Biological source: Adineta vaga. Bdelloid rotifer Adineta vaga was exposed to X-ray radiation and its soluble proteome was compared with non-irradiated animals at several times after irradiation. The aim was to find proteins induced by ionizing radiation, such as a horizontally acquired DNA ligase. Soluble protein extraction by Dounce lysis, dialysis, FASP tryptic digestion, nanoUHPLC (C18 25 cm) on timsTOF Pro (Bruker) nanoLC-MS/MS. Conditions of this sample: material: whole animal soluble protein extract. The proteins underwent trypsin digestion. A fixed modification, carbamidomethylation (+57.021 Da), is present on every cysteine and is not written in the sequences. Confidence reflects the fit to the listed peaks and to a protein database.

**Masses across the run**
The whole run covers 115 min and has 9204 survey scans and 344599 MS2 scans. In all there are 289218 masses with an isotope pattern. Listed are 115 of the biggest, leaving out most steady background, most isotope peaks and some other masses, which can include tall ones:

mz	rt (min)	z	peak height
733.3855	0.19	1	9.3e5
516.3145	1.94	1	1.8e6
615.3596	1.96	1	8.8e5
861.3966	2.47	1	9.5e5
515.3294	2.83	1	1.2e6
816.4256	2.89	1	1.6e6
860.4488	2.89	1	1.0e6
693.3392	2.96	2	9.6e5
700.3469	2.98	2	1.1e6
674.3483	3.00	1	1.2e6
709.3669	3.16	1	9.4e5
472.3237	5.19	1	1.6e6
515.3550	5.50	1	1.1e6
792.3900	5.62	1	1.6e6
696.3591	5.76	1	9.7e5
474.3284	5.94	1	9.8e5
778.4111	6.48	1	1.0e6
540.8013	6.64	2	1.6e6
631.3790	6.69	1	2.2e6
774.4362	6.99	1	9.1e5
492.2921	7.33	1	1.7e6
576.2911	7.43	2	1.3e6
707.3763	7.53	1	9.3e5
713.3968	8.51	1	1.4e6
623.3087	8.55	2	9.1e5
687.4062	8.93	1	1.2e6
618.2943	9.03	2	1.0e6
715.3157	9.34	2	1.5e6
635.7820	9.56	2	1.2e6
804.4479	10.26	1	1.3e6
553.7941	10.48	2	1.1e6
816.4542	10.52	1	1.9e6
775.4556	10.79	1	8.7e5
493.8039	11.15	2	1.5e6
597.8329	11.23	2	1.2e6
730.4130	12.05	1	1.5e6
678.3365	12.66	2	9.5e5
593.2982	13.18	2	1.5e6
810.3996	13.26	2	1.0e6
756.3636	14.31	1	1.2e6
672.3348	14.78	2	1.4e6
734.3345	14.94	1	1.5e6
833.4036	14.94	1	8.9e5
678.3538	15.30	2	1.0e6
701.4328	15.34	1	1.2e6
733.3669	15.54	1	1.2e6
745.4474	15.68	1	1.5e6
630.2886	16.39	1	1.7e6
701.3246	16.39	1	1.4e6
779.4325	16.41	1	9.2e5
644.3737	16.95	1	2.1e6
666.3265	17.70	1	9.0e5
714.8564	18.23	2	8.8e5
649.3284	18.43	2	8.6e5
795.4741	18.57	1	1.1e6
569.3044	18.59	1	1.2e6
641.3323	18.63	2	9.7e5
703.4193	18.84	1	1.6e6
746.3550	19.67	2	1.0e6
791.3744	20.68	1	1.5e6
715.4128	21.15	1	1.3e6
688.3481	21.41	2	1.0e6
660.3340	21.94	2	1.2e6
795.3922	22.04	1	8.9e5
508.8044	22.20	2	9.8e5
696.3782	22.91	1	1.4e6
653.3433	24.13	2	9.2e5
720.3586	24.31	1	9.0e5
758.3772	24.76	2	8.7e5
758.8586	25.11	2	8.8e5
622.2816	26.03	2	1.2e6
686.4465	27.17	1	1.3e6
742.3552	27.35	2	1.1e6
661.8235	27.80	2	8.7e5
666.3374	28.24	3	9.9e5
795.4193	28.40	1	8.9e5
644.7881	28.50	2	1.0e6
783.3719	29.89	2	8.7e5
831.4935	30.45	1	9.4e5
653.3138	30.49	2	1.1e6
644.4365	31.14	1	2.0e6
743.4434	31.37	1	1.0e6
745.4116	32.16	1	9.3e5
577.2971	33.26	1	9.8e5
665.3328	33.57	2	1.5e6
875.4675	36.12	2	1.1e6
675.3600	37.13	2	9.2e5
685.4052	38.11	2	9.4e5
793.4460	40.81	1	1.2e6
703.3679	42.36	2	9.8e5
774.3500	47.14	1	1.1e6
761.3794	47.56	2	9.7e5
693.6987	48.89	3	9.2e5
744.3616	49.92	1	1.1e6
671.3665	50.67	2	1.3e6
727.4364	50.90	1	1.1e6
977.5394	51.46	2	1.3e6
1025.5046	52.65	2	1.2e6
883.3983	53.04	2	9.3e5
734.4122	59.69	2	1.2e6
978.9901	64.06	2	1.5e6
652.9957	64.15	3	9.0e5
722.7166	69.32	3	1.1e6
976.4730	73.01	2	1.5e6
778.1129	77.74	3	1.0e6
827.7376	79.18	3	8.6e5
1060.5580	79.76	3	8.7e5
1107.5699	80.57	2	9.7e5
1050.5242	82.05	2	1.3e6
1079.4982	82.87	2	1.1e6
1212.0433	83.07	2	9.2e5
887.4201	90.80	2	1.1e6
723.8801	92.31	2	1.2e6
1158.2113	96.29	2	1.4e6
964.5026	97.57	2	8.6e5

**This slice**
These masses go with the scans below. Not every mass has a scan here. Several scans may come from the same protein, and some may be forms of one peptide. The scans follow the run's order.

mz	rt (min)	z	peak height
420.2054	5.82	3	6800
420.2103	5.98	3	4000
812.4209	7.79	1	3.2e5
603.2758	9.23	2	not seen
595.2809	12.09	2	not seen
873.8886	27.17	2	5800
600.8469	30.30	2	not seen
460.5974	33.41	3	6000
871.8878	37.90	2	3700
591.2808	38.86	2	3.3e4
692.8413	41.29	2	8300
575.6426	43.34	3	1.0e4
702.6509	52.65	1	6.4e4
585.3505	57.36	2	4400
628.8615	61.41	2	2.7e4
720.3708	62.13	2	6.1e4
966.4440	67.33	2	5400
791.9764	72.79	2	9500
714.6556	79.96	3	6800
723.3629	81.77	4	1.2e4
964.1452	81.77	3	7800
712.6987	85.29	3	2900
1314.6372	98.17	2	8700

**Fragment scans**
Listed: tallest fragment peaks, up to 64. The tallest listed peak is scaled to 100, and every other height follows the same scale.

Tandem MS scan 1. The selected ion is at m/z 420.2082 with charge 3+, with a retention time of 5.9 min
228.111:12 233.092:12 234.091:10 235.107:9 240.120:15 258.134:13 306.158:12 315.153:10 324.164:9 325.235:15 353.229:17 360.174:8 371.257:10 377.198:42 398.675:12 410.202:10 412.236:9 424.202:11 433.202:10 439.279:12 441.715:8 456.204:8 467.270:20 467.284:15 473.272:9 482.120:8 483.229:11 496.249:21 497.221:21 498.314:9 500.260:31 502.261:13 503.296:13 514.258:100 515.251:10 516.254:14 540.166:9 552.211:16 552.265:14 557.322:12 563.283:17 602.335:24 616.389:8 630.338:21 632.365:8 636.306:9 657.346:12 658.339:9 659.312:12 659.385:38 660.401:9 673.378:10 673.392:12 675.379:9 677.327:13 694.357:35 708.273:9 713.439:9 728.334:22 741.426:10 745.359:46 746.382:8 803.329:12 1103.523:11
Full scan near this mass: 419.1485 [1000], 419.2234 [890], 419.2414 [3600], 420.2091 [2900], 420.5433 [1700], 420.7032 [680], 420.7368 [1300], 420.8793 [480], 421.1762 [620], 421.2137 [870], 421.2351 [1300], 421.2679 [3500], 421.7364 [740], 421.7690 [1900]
Fragment matches:
514.258: y4
745.359: b6
377.198: y3
728.334: b6-NH3
497.221: y4-NH3
630.338: b5
467.270: b4
353.229: b3
325.235: a3
306.158: y2
439.279: a4
433.202: b7-NH3^2+
360.174: y3-NH3
441.715: b7^2+
Match: RPVNYDHAMR
Conf.: 99%
Other candidates: none

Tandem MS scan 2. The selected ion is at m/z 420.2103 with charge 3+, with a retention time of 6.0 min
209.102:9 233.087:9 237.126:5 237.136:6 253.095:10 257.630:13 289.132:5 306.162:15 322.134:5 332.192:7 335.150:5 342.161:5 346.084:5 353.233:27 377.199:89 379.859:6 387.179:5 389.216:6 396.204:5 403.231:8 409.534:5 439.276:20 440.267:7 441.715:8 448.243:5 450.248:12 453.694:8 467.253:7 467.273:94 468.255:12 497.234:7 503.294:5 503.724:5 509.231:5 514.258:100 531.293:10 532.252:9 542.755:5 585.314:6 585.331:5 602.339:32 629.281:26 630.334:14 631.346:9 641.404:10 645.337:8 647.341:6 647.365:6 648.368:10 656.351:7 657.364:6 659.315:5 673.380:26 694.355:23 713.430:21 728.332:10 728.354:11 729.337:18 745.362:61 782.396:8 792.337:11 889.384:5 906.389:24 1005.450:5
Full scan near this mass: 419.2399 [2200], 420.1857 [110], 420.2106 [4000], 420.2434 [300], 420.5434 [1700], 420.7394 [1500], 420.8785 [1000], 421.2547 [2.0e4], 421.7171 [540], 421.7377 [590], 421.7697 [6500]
Same precursor as scan 1 and at about the same time. Shared peaks include that scan's b3, b4, b5, b6, b7^2+, y2, y3 and y4.
Fragment matches:
514.258: y4
467.273: b4
377.199: y3
745.362: b6
602.339: a5
353.233: b3
629.281: y5
906.389: y7
439.276: a4
306.162: y2
630.334: b5
257.630: y4^2+
450.248: b4-NH3
792.337: y6
728.332: b6-NH3
253.095: internal-DH
209.102: internal-HA
453.694: y7^2+
441.715: b7^2+
497.234: y4-NH3
237.136: b2-NH3
542.755: b9^2+
289.132: y2-NH3
1005.450: y8
Match: RPVNYDHAMR
Conf.: 99%
Other candidates: none

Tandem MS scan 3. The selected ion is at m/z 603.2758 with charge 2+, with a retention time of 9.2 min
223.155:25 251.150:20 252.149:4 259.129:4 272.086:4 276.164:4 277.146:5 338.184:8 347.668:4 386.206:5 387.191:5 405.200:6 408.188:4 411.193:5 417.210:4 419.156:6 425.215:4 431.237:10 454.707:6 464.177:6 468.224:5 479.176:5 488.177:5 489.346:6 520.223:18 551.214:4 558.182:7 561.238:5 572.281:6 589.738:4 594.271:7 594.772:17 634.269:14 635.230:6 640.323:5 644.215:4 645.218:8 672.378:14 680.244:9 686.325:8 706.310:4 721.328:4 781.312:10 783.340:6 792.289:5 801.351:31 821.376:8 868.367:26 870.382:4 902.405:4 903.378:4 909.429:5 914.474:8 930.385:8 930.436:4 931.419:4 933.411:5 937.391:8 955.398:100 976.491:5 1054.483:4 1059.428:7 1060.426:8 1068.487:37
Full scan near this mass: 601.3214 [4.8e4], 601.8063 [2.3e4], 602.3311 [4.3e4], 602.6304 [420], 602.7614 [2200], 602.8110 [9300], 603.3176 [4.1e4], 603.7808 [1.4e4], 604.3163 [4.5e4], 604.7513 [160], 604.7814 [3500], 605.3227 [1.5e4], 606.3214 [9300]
Fragment matches: -
Match: unassigned

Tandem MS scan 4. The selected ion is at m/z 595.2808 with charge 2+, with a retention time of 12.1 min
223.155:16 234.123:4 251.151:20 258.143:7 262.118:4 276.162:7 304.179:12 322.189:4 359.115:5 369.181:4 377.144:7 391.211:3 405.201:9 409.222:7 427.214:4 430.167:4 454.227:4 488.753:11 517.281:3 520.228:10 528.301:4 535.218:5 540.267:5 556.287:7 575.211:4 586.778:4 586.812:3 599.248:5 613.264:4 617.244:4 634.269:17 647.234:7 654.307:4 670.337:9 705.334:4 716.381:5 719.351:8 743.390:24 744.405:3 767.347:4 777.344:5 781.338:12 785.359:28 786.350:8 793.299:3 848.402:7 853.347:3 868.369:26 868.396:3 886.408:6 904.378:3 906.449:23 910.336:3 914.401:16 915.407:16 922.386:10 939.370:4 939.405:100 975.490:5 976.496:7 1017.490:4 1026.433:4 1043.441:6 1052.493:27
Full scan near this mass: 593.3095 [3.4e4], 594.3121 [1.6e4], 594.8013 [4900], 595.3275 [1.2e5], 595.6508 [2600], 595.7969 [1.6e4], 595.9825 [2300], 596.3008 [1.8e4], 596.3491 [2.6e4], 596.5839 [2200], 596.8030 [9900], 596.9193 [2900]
Fragment matches:
939.405: y8
785.359: b7
1052.493: y9
868.369: y7
251.151: b2
634.269: y5
915.407: b8 M+1
914.401: b8
223.155: a2
304.179: b3-H2O
781.338: y6
922.386: y8-NH3
520.228: y4
670.337: b6
405.201: y3
556.287: b5
377.144: internal-FND
258.143: y2-H2O
409.222: b4
886.408: a8
1043.441: b9
322.189: b3
767.347: b7-H2O
1026.433: b9-NH3
617.244: y5-NH3
262.118: internal-FN
234.123: internal-FN-CO
391.211: b4-H2O
Match: HIASFNDEEK
Conf.: 99%
Other candidates: none

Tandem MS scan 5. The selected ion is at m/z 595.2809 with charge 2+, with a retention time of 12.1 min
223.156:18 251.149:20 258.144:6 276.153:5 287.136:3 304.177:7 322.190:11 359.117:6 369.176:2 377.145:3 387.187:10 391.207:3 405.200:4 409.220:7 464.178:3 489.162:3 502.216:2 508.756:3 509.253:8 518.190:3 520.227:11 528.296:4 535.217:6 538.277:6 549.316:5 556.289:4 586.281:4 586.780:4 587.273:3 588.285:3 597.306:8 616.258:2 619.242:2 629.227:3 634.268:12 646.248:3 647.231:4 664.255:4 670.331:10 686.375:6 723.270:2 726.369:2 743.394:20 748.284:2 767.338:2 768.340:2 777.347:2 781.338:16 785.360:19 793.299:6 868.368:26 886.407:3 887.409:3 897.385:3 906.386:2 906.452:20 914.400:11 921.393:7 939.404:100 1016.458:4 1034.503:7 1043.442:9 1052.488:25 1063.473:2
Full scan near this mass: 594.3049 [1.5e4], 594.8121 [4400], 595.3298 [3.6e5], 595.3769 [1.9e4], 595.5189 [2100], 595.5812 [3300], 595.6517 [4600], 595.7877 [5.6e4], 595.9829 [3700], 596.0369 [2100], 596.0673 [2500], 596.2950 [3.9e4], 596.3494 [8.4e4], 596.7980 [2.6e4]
The same precursor as scan 4 and at about the same time. Shared peaks include that scan's b9, y3, y4, y5, y6, y7, y8 and y9.
Fragment matches:
939.404: y8
868.368: y7
1052.488: y9
251.149: b2
785.360: b7
223.156: a2
781.338: y6
634.268: y5
322.190: b3
914.400: b8
520.227: y4
387.187: y3-H2O
670.331: b6
1043.442: b9
921.393: y8-H2O
304.177: b3-H2O
409.220: b4
359.117: internal-NDE
258.144: y2-H2O
538.277: b5-H2O
276.153: y2
556.289: b5
405.200: y3
528.296: a5
377.145: internal-FND
464.178: internal-SFND
391.207: b4-H2O
887.409: a8 M+1
886.407: a8
897.385: b8-NH3
502.216: y4-H2O
768.340: b7-NH3
767.338: b7-H2O
616.258: y5-H2O
Match: HIASFNDEEK
Conf.: 99%
Other candidates: none

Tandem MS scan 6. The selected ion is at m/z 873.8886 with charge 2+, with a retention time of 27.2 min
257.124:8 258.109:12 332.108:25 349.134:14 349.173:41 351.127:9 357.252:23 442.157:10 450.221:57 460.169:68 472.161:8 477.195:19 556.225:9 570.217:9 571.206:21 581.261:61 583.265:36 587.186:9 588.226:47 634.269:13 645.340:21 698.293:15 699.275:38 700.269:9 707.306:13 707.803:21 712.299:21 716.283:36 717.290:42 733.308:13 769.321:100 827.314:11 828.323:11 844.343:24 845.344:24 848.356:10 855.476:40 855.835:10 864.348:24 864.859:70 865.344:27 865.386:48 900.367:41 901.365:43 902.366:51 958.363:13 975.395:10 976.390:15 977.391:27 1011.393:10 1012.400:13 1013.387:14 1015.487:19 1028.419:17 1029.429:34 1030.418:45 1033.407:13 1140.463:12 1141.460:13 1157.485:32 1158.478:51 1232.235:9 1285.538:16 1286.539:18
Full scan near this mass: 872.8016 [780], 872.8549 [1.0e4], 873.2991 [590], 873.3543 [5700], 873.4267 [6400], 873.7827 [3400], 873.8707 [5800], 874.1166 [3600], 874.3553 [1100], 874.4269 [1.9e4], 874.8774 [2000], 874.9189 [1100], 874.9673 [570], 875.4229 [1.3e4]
Fragment matches:
865.386: precursor-NH3^2+
855.476: y7
357.252: y3
645.340: y5
1015.487: y8
587.186: b5-NH3
Match: QCNNSQCPICQPLK
Conf.: 60%
Other candidates: none

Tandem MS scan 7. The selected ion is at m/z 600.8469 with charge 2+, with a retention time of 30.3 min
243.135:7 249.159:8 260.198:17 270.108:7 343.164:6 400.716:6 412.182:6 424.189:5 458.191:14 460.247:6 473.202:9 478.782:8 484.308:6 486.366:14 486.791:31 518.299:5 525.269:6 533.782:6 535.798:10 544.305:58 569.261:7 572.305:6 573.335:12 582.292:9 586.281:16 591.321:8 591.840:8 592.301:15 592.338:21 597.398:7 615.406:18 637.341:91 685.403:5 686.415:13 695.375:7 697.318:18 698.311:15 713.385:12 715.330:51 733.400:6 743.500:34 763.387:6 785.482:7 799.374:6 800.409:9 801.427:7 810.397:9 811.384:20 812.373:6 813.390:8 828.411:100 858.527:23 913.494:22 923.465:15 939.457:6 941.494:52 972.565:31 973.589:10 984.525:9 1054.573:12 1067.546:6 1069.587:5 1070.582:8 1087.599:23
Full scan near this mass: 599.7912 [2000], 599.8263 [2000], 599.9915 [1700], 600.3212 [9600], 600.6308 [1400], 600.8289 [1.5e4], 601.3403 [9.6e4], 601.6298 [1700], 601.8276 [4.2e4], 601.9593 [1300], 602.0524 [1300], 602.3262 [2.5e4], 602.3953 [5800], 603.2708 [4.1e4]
Fragment matches:
828.411: b7
544.305: y9^2+
941.494: b8
715.330: b6
743.500: y6
486.791: y8^2+
972.565: y8
1087.599: y9
858.527: y7
913.494: a8
592.338: precursor-NH3^2+
811.384: b7-NH3
697.318: b6-H2O
615.406: y5
260.198: y2
586.281: b5
698.311: b6-NH3
923.465: b8-H2O
486.366: y4
458.191: b4
1054.573: b9
535.798: y9-NH3^2+
473.202: internal-DNDK
810.397: b7-H2O
591.840: precursor-H2O^2+
1070.582: y9-NH3
243.135: internal-EL
569.261: b5-NH3
597.398: y5-H2O
343.164: b3
1069.587: y9-H2O
Match: LDNDKELILK
Conf.: 99%
Other candidates: none

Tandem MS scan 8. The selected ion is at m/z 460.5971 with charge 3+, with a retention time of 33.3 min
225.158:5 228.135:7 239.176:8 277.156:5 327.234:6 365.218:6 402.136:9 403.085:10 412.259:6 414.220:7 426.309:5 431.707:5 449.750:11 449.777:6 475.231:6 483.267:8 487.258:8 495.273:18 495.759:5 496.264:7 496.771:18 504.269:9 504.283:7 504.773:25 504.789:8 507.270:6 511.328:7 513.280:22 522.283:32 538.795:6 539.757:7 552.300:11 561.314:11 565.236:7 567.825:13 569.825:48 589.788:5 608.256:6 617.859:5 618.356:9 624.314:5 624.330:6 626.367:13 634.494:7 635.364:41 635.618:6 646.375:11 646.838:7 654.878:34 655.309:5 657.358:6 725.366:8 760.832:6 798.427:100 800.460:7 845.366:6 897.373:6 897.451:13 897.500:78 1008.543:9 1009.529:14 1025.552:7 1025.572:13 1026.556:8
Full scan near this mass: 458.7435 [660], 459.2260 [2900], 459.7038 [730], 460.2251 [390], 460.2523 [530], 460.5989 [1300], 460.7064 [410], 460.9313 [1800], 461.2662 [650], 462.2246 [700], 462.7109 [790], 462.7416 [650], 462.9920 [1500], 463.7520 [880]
Fragment matches:
798.427: y6
897.500: y7
569.825: y9^2+
635.364: y5
654.878: y11^2+
522.283: y4
504.773: y8-NH3^2+
513.280: y8^2+
626.367: y10^2+
561.314: y9-NH3^2+
504.269: y4-H2O
1008.543: y8-NH3
1026.556: y8 M+1
228.135: internal-QV
504.283: internal-LQVY
1025.552: y8
412.259: internal-GLLQ
277.156: internal-YI
617.859: y10-NH3^2+
Match: AGLLQVYIHTHK
Conf.: 99%
Other candidates: none

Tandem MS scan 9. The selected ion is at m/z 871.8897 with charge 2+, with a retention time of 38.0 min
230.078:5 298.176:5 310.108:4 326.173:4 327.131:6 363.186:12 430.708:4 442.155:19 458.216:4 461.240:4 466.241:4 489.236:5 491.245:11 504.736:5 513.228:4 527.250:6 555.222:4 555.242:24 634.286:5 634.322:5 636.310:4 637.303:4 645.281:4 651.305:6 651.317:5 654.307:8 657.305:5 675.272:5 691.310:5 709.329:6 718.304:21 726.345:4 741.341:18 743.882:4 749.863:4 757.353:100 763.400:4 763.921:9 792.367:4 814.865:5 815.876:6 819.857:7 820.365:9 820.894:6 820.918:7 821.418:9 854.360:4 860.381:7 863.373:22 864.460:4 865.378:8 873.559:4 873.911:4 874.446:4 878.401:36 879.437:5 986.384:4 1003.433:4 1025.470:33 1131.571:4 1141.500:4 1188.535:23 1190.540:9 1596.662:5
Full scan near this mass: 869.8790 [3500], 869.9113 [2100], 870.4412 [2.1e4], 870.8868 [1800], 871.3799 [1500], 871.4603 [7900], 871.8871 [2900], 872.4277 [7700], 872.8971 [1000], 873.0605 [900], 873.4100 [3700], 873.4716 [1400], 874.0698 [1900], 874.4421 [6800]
Fragment matches:
757.353: y12^2+
878.401: y7
1025.470: y8
555.242: b5
1188.535: y9
863.373: precursor-NH3^2+
718.304: b6
442.155: b4
741.341: y6
363.186: y3
491.245: y4
865.378: b7
654.307: y5
860.381: y7-H2O
527.250: a5
327.131: b3
489.236: internal-PDIY
1596.662: b13
814.865: y13^2+
651.317: y10^2+
230.078: b2
310.108: b3-NH3
326.173: internal-PDI
Match: NDPDIYFHSYQSEK
Conf.: 99%
Other candidates: none

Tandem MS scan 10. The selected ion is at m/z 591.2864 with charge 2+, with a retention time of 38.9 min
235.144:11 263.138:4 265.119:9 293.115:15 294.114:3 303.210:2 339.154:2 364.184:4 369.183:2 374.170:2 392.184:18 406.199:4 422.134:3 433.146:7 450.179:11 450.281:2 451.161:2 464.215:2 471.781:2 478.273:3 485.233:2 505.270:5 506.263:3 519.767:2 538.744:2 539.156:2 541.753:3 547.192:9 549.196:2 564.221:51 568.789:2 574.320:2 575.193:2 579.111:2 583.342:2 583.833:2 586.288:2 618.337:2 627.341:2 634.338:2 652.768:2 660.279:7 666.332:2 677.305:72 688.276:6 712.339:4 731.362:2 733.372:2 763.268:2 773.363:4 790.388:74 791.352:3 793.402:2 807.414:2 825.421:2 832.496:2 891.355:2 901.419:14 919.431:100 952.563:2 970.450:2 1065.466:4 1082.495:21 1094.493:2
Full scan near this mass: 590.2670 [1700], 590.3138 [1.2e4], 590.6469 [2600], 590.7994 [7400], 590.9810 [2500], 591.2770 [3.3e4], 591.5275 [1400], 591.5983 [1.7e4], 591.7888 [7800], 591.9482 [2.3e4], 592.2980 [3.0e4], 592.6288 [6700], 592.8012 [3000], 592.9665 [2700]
Fragment matches:
919.431: y7
790.388: y6
677.305: y5
564.221: y4
1082.495: y8
392.184: b3
293.115: internal-YE
901.419: y7-H2O
235.144: a2
450.179: y3
547.192: y4-NH3
265.119: internal-YE-CO
660.279: y5-NH3
433.146: y3-NH3
505.270: b4
773.363: y6-NH3
364.184: a3
263.138: b2
406.199: internal-YEL
1065.466: y8-NH3
541.753: y8^2+
374.170: b3-H2O
339.154: y5^2+
Match: VYELLNCDR
Conf.: 99%
Other candidates: none

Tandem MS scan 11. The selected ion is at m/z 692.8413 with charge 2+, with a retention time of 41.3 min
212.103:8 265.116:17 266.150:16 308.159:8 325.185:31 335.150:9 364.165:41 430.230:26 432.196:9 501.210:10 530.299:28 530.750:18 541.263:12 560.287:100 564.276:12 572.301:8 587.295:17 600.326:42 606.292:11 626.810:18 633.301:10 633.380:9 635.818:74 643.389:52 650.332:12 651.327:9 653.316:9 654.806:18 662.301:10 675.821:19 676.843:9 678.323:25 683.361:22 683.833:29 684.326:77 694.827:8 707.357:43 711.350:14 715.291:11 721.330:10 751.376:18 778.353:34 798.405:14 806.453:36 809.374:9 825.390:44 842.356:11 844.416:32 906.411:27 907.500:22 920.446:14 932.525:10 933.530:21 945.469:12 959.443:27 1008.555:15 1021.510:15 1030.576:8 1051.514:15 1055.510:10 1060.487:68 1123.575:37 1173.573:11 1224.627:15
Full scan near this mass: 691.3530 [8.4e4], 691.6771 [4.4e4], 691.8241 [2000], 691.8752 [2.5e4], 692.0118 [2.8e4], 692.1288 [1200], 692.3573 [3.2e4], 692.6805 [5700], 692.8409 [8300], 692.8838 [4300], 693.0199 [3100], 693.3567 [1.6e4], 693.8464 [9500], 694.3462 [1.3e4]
Fragment matches:
560.287: y5
684.326: precursor-NH3^2+
635.818: y11^2+
1060.487: y9
825.390: b7
707.357: y6
364.165: y3
844.416: y7
325.185: b3
683.833: precursor-H2O^2+
959.443: y8
678.323: b6
530.750: y9^2+
626.810: y11-H2O^2+
587.295: y10^2+
1021.510: b9
711.350: internal-PITDHF
541.263: b5
564.276: internal-PITDH
1173.573: y10
501.210: internal-TDHF
308.159: b3-NH3
212.103: b2
Match: NPITDHFPVGCK
Conf.: 99%
Other candidates: none

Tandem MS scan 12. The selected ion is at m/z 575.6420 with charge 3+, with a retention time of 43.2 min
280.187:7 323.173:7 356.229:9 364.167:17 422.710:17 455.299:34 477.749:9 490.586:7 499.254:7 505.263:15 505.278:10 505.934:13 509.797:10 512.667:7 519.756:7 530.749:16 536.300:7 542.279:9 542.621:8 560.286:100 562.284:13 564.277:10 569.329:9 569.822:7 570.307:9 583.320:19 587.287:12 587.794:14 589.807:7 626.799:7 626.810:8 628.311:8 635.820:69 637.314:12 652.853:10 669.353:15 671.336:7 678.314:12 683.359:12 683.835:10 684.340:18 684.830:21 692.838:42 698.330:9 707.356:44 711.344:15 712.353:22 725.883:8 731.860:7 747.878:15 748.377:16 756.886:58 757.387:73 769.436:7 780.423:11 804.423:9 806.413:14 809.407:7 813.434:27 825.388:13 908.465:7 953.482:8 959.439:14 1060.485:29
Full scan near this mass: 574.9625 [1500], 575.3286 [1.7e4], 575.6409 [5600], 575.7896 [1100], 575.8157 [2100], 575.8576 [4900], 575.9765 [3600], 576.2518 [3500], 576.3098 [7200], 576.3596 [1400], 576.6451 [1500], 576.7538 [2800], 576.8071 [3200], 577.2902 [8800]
Against scan 11, the neutral mass is about 340.24 Da heavier. Recurring here: scan 11's y3, y5, y6, y8, y9, y9^2+, y10^2+ and y11^2+.
Fragment matches:
560.286: y5
757.387: y13^2+ M+1
635.820: y11^2+
756.886: y13^2+
707.356: y6
692.838: y12^2+
455.299: b4
1060.485: y9
813.434: y14^2+
583.320: b10^2+
422.710: y7^2+
364.167: y3
748.377: y13-NH3^2+
530.749: y9^2+
711.344: internal-PITDHF
747.878: y13-H2O^2+
959.439: y8
587.794: y10^2+ M+1
587.287: y10^2+
509.797: b9^2+
564.277: internal-PITDH
683.835: y12-H2O^2+
356.229: internal-IKN
804.423: y14-H2O^2+
542.621: y14^3+
626.810: y11-H2O^2+
Match: VIKNPITDHFPVGCK
Conf.: 99%
Other candidates: none

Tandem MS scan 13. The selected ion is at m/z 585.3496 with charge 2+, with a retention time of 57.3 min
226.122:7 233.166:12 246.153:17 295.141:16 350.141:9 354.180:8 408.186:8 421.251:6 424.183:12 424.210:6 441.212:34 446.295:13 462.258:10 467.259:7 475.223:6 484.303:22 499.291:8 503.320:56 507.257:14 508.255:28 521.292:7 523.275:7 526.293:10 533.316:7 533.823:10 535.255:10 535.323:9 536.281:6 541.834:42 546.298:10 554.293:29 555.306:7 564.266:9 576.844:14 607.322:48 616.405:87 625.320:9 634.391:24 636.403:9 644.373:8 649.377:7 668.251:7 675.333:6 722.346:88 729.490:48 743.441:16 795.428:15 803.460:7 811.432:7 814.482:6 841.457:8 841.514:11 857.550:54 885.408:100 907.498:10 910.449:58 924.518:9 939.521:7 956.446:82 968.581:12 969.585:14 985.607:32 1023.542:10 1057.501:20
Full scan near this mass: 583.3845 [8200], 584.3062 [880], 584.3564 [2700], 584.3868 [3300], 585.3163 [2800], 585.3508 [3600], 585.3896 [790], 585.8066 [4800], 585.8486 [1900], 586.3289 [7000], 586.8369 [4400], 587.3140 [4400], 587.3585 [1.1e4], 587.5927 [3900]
Fragment matches:
616.405: y6
503.320: y5
857.550: y8
729.490: y7
541.834: y10^2+
441.212: b4
985.607: y9
554.293: b5
484.303: y9-H2O^2+
295.141: b3-H2O
969.585: y9-NH3 M+1
446.295: y4
968.581: y9-NH3
424.183: b4-NH3
907.498: b9-NH3
533.823: y10-NH3^2+ M+1
924.518: b9
354.180: internal-PQQ
467.259: internal-PQQI
533.316: y10-NH3^2+
811.432: b8
536.281: b5-H2O
Match: SPQQILGSLVK
Conf.: 99%
Other candidates: none

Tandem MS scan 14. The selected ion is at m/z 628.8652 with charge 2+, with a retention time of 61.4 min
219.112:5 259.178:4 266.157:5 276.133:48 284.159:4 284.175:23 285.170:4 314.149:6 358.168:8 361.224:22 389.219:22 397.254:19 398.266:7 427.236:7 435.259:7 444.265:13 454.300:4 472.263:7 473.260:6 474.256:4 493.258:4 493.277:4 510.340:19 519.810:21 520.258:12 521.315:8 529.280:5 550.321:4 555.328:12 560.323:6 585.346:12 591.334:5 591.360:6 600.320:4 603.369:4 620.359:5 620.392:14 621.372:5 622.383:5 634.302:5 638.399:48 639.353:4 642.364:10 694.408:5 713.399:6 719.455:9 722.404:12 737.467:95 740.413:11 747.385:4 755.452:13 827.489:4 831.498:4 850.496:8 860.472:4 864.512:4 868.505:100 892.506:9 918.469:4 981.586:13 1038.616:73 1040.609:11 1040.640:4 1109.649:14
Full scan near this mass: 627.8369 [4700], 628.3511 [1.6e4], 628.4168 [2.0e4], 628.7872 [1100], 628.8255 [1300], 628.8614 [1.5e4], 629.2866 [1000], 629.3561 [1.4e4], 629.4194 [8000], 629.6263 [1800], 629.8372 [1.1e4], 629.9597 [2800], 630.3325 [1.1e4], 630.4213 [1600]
Fragment matches:
868.505: y7
737.467: y6
1038.616: y9
276.133: b3
638.399: y5
284.175: y2
361.224: a4
389.219: b4
519.810: y9^2+
397.254: y3
510.340: y4
1109.649: y10
981.586: y8
555.328: y10^2+
520.258: b5
621.372: y5-NH3
219.112: b2
454.300: internal-VQLL
860.472: b8
747.385: b7
Match: FAGLMVQLLHK
Conf.: 99%
Other candidates: none

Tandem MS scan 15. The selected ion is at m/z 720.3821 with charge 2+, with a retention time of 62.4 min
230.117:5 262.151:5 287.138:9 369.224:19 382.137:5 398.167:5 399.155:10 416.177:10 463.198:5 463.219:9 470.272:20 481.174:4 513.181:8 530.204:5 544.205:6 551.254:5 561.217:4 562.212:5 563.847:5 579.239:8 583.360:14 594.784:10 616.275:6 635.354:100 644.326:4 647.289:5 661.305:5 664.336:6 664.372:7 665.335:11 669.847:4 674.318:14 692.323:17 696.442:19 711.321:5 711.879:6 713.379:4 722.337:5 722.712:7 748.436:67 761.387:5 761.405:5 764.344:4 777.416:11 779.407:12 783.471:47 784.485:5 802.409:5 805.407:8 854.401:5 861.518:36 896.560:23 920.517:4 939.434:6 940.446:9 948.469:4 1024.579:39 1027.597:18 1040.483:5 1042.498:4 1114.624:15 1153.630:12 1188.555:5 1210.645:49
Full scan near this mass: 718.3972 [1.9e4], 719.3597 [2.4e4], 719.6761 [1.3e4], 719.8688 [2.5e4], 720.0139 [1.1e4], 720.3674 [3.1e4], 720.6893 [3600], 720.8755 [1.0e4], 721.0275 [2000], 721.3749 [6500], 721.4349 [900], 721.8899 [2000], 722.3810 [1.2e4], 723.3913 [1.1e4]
Fragment matches:
635.354: y5
748.436: y6
1210.645: y10
1024.579: y8
861.518: y7
692.323: b6
674.318: b6-H2O
1153.630: y9
777.416: a7
399.155: b4-NH3
416.177: b4
287.138: b3
463.219: internal-GEYI
579.239: b5
805.407: b7
230.117: b2
398.167: b4-H2O
562.212: b5-NH3
262.151: y2
669.847: y11^2+
Match: TQGEYIIPYISR
Conf.: 99%
Other candidates: none

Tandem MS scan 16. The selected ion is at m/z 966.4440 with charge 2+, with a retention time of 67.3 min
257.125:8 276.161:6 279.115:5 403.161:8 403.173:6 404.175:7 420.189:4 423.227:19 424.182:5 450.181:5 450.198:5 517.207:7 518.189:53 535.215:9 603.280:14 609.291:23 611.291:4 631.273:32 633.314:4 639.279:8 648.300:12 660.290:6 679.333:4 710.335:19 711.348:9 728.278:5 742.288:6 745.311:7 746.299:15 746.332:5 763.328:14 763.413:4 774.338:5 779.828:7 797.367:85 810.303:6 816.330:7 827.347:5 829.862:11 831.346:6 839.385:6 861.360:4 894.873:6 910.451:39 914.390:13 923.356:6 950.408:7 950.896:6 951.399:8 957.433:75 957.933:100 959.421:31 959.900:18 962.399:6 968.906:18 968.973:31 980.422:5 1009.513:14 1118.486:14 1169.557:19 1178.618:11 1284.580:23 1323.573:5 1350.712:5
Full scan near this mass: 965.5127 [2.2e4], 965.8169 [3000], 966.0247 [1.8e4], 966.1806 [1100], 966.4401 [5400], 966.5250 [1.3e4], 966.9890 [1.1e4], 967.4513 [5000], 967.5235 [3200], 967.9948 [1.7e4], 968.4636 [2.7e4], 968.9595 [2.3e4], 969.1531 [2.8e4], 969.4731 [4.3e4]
Fragment matches:
957.933: precursor-NH3^2+
797.367: y7
957.433: precursor-H2O^2+
518.189: b4-NH3
910.451: y8
631.273: b5-NH3
1284.580: y11
609.291: y5
710.335: y6
1169.557: y10
423.227: y3
746.299: b6-NH3
763.328: b6
1118.486: b9-NH3
1009.513: y9
648.300: b5
829.862: y14-NH3^2+
535.215: b4
403.161: b3-NH3
257.125: b2
517.207: b4-H2O
745.311: b6-H2O
923.356: b7
1323.573: b11
420.189: b3
Match: QQYDIDCVISTGEFEK
Conf.: 99%
Other candidates: none

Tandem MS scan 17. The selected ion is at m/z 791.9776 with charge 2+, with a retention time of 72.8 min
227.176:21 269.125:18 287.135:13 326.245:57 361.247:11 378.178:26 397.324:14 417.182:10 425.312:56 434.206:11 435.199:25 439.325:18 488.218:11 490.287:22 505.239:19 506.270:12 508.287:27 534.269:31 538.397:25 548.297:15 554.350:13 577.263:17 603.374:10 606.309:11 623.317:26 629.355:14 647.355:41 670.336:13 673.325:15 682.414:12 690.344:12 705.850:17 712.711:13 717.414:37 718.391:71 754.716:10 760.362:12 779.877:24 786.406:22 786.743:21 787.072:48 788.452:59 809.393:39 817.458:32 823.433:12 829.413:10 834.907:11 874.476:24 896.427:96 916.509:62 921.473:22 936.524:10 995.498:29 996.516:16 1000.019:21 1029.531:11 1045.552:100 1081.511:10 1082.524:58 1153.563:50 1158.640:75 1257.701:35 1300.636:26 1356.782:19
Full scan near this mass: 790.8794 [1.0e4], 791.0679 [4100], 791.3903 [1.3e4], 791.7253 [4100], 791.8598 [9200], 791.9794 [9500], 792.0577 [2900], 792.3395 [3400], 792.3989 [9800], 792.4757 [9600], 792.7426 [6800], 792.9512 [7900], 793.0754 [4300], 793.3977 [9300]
Fragment matches:
1045.552: y9
1158.640: y10
916.509: y8
788.452: y7
326.245: b3
425.312: b4
717.414: y6
1257.701: y11
538.397: b5
490.287: y4
227.176: b2
1356.782: y12
629.355: y11^2+
361.247: y3
603.374: y5
Match: LIVVLEQANLETIK
Conf.: 99%
Other candidates: none

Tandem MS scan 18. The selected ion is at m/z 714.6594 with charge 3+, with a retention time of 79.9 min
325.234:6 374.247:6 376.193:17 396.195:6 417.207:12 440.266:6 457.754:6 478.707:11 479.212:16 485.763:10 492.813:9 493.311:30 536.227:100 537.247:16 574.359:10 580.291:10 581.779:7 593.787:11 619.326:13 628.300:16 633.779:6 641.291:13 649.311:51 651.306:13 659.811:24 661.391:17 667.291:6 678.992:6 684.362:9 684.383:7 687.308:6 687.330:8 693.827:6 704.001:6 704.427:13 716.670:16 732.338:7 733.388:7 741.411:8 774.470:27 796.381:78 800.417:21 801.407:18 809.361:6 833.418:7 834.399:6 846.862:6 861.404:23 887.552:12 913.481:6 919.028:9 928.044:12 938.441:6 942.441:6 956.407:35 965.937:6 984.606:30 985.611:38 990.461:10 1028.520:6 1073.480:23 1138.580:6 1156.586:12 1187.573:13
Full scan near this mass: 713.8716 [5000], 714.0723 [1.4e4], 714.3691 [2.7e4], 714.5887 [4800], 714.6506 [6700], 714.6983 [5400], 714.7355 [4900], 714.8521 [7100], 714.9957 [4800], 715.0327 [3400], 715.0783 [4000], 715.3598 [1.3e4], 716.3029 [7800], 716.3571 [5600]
Fragment matches:
536.227: y4
796.381: y6
649.311: y5
956.407: y7
1073.480: b8
861.404: b6
376.193: y3
537.247: b8^2+
641.291: y10^2+
593.787: b9^2+
478.707: y7^2+
Match: YFIHNWPDLCFLCSNR
Conf.: 90%
Other candidates: none

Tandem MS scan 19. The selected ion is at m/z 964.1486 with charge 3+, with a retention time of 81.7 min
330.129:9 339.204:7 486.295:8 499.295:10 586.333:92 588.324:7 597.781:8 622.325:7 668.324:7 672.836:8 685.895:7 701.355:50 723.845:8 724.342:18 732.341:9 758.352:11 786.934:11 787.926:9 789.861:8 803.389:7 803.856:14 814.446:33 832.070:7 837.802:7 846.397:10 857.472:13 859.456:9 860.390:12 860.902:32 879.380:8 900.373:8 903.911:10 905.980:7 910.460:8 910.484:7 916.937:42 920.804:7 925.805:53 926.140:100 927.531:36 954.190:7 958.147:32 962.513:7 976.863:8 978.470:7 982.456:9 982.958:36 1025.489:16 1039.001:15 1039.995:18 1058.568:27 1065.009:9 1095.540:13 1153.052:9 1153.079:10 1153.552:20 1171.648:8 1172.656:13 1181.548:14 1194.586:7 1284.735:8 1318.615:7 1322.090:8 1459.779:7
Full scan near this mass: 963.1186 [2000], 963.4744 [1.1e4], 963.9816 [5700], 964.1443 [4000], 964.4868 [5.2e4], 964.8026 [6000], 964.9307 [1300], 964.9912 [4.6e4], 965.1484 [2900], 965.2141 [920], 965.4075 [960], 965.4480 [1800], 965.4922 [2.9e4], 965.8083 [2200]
Fragment matches:
926.140: y24^3+ M+1
586.333: y5
925.805: y24^3+
701.355: y6
916.937: b16^2+
927.531: y8
814.446: y7
958.147: precursor-H2O^3+
1058.568: y9
1153.552: a11
1039.001: b18^2+
803.856: b14^2+
1181.548: b11
1095.540: b19^2+
860.390: b15^2+
499.295: y4
1153.052: b20^2+
982.456: b17^2+
723.845: b13^2+
1171.648: y10
1284.735: y11
910.484: y8-NH3
905.980: y15^2+
962.513: y16^2+
1318.615: b12
Match: DPNSNARPDITHQCLLMLLDSPLNR
Conf.: 99%
Other candidates: none

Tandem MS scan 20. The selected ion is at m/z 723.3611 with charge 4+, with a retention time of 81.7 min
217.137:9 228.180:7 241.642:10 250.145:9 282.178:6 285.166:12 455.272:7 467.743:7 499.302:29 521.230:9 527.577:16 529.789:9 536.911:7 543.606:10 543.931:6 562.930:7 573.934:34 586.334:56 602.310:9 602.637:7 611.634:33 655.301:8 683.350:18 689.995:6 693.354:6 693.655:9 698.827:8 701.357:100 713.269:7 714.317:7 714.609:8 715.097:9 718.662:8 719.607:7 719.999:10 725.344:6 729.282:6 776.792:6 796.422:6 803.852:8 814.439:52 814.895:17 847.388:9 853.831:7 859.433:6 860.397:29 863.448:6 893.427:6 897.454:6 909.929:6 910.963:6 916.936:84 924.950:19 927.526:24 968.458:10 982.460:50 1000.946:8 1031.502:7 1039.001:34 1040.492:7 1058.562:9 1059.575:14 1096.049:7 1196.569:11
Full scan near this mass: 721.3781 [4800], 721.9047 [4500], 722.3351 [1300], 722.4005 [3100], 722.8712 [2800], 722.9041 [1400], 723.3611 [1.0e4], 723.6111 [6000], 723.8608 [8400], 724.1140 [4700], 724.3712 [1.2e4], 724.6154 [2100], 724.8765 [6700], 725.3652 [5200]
The same neutral mass as scan 19, at another charge and at about the same time. Shared peaks include scan 19's b17^2+, b18^2+, y4, y5, y6, y7, y8 and y9.
Fragment matches:
701.357: y6
916.936: b16^2+
586.334: y5
814.439: y7
982.460: b17^2+
1039.001: b18^2+
573.934: b15^3+
611.634: b16^3+
499.302: y4
860.397: b15^2+
927.526: y8
683.350: y6-H2O
1196.569: b21^2+
241.642: y4-NH3^2+
529.789: y9^2+
1058.562: y9
803.852: b14^2+
655.301: b17^3+
796.422: y7-H2O
897.454: y15-NH3^2+
Match: DPNSNARPDITHQCLLMLLDSPLNR
Conf.: 90%
Other candidates: none

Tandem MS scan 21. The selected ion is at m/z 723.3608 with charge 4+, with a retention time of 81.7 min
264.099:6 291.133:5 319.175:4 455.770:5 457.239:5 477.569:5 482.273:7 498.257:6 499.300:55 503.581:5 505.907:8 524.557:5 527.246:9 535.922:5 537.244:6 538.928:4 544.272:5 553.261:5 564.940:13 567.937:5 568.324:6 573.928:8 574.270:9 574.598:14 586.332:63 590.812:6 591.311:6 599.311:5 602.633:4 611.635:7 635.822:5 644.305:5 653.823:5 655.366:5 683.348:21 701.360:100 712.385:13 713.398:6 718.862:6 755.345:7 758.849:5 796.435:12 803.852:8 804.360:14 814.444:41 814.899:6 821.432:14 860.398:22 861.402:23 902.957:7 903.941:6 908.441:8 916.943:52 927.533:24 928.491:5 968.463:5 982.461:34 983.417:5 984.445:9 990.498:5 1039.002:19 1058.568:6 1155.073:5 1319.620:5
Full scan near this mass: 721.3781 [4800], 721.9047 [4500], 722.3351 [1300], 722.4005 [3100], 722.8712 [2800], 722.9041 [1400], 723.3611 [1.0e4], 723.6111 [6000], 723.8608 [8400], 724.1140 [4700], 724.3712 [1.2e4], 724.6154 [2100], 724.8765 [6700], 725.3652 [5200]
The same precursor as scan 20 and at about the same time. The peaks in common include that scan's b17^2+, b18^2+, y4, y5, y6, y7, y8 and y9.
Fragment matches:
701.360: y6
586.332: y5
499.300: y4
916.943: b16^2+
814.444: y7
982.461: b17^2+
927.533: y8
860.398: b15^2+
683.348: y6-H2O
1039.002: b18^2+
804.360: b14^2+ M+1
796.435: y7-H2O
803.852: b14^2+
611.635: b16^3+
482.273: y4-NH3
755.345: b7
568.324: y5-H2O
1058.568: y9
718.862: precursor-H2O^4+
Match: DPNSNARPDITHQCLLMLLDSPLNR
Conf.: 90%
Other candidates: none

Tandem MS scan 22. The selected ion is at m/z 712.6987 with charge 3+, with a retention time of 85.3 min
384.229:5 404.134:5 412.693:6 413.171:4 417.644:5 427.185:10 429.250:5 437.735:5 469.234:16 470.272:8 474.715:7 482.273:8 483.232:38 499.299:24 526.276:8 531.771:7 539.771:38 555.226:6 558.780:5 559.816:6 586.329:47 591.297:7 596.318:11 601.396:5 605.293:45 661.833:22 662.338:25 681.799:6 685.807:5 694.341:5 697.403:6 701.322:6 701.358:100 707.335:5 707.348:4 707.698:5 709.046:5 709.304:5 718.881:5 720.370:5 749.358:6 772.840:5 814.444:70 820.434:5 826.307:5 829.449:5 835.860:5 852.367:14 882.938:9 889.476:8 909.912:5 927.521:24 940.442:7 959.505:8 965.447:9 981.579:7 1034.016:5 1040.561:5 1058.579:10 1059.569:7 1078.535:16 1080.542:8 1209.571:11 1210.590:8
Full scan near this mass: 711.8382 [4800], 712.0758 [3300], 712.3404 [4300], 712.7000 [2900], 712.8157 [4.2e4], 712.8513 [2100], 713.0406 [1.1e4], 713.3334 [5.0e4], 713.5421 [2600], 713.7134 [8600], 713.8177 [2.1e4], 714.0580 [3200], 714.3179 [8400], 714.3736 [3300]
Compared with scan 21, the neutral mass is about 754.34 Da lighter. The peaks in common include that scan's y4, y5, y6, y7, y8 and y9. Shifted by that mass, divided by the ion's charge: scan 21's b15^2+ to 483.232 (b8^2+ here), b16^2+ to 539.771 (b9^2+ here), b17^2+ to 605.293 (b10^2+ here), b18^2+ to 661.833 (b11^2+ here).
Fragment matches:
701.358: y6
814.444: y7
586.329: y5
605.293: b10^2+
483.232: b8^2+
539.771: b9^2+
662.338: b11^2+ M+1
927.521: y8
499.299: y4
661.833: b11^2+
1078.535: b9
852.367: b7
1209.571: b10
1058.579: y9
965.447: b8
482.273: y4-NH3
474.715: b8-NH3^2+
1040.561: y9-H2O
Match: PDITHQCLLMLLDSPLNR
Conf.: 90%
Other candidates: none

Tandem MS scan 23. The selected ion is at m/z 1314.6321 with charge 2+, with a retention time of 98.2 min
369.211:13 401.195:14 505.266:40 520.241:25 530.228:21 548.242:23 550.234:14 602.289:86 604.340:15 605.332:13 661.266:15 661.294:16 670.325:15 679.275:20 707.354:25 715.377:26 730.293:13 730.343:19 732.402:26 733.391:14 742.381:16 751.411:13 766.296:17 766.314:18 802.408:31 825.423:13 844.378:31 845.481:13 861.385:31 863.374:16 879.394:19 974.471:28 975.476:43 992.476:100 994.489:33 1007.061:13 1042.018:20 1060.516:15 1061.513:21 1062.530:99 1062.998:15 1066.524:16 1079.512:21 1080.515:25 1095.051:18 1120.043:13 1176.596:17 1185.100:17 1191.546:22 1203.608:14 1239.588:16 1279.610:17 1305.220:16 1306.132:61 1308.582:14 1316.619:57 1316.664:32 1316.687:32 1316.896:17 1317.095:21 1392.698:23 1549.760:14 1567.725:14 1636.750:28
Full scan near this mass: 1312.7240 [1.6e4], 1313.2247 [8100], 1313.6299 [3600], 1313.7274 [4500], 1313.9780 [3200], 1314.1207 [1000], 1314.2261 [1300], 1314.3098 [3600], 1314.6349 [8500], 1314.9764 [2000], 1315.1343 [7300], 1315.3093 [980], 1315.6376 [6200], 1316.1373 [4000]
Fragment matches:
992.476: b9
1062.530: y8
602.289: y4
1306.132: precursor-NH3^2+
802.408: y6
861.385: b8-H2O
974.471: b9-H2O
715.377: y5
520.241: a5
1080.515: b10 M+1
548.242: b5
1191.546: y9
530.228: b5-H2O
1061.513: b10-H2O
1079.512: b10
679.275: b6
879.394: b8
766.314: b7
661.266: b6-H2O
1549.760: y13
Match: EMSSIMSLISGTLSEPYSIYTYR
Conf.: 99%
Other candidates: none

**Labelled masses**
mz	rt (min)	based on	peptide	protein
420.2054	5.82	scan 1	RPVNYDHAMR	Iron hydrogenase large subunit C-terminal domain-containing protein (A0A814N1B5)
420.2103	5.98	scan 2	RPVNYDHAMR	Iron hydrogenase large subunit C-terminal domain-containing protein (A0A814N1B5)
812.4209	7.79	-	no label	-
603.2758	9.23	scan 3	no label	-
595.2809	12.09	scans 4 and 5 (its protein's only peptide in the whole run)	HIASFNDEEK	Translation elongation factor EF1B beta/delta subunit guanine nucleotide exchange domain-containing protein (A0A815HPE5) (rests on one peptide)
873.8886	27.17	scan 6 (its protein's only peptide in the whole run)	QCNNSQCPICQPLK (uncertain)	histone acetyltransferase (A0A814Y9P8), if the peptide is right (rests on one peptide)
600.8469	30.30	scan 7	LDNDKELILK	N-terminal methionine N(alpha)-acetyltransferase NatC (A0A813RS94)
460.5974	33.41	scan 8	AGLLQVYIHTHK	Uncharacterized protein (A0A814GXN3)
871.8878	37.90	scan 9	NDPDIYFHSYQSEK	N-terminal methionine N(alpha)-acetyltransferase NatC (A0A813RS94)
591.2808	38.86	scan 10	VYELLNCDR	Uncharacterized protein (A0A814GXN3)
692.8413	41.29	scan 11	NPITDHFPVGCK	Uncharacterized protein (A0A814GXN3)
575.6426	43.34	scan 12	VIKNPITDHFPVGCK	Uncharacterized protein (A0A814GXN3)
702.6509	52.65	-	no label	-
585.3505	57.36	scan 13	SPQQILGSLVK	Iron hydrogenase large subunit C-terminal domain-containing protein (A0A814N1B5)
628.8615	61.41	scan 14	FAGLMVQLLHK	Uncharacterized protein (A0A814GXN3)
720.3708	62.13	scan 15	TQGEYIIPYISR	Iron hydrogenase large subunit C-terminal domain-containing protein (A0A814N1B5)
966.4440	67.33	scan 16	QQYDIDCVISTGEFEK	Iron hydrogenase large subunit C-terminal domain-containing protein (A0A814N1B5)
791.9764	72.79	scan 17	LIVVLEQANLETIK	Uncharacterized protein (A0A814GXN3)
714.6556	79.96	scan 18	YFIHNWPDLCFLCSNR	N-terminal methionine N(alpha)-acetyltransferase NatC (A0A813RS94)
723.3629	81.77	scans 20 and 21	DPNSNARPDITHQCLLMLLDSPLNR	Uncharacterized protein (A0A814GXN3)
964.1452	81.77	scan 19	DPNSNARPDITHQCLLMLLDSPLNR	Uncharacterized protein (A0A814GXN3)
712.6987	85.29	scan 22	PDITHQCLLMLLDSPLNR	Uncharacterized protein (A0A814GXN3)
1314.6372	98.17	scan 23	EMSSIMSLISGTLSEPYSIYTYR	N-terminal methionine N(alpha)-acetyltransferase NatC (A0A813RS94)

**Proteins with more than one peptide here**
- Scans 1, 2, 13, 15 and 16: 4 peptides of Iron hydrogenase large subunit C-terminal domain-containing protein (XAT740_LOCUS17622, A0A814N1B5, Adineta ricciae). These scans cover residues 197-208, 211-221, 254-269 and 656-665 of its 895 residues.
- Scans 7, 9, 18 and 23: 4 peptides of N-terminal methionine N(alpha)-acetyltransferase NatC (IZO911_LOCUS4577, A0A813RS94, Adineta steineri). These scans cover residues 48-57 and 67-119 of its 222 residues.
- Scans 8, 10, 11, 12, 14, 17, 19, 20, 21 and 22: 8 peptides of Uncharacterized protein (JYZ213_LOCUS16087, A0A814GXN3, Adineta steineri). These scans cover residues 46-59, 63-71, 82-118, 137-147 and 165-179 of its 332 residues.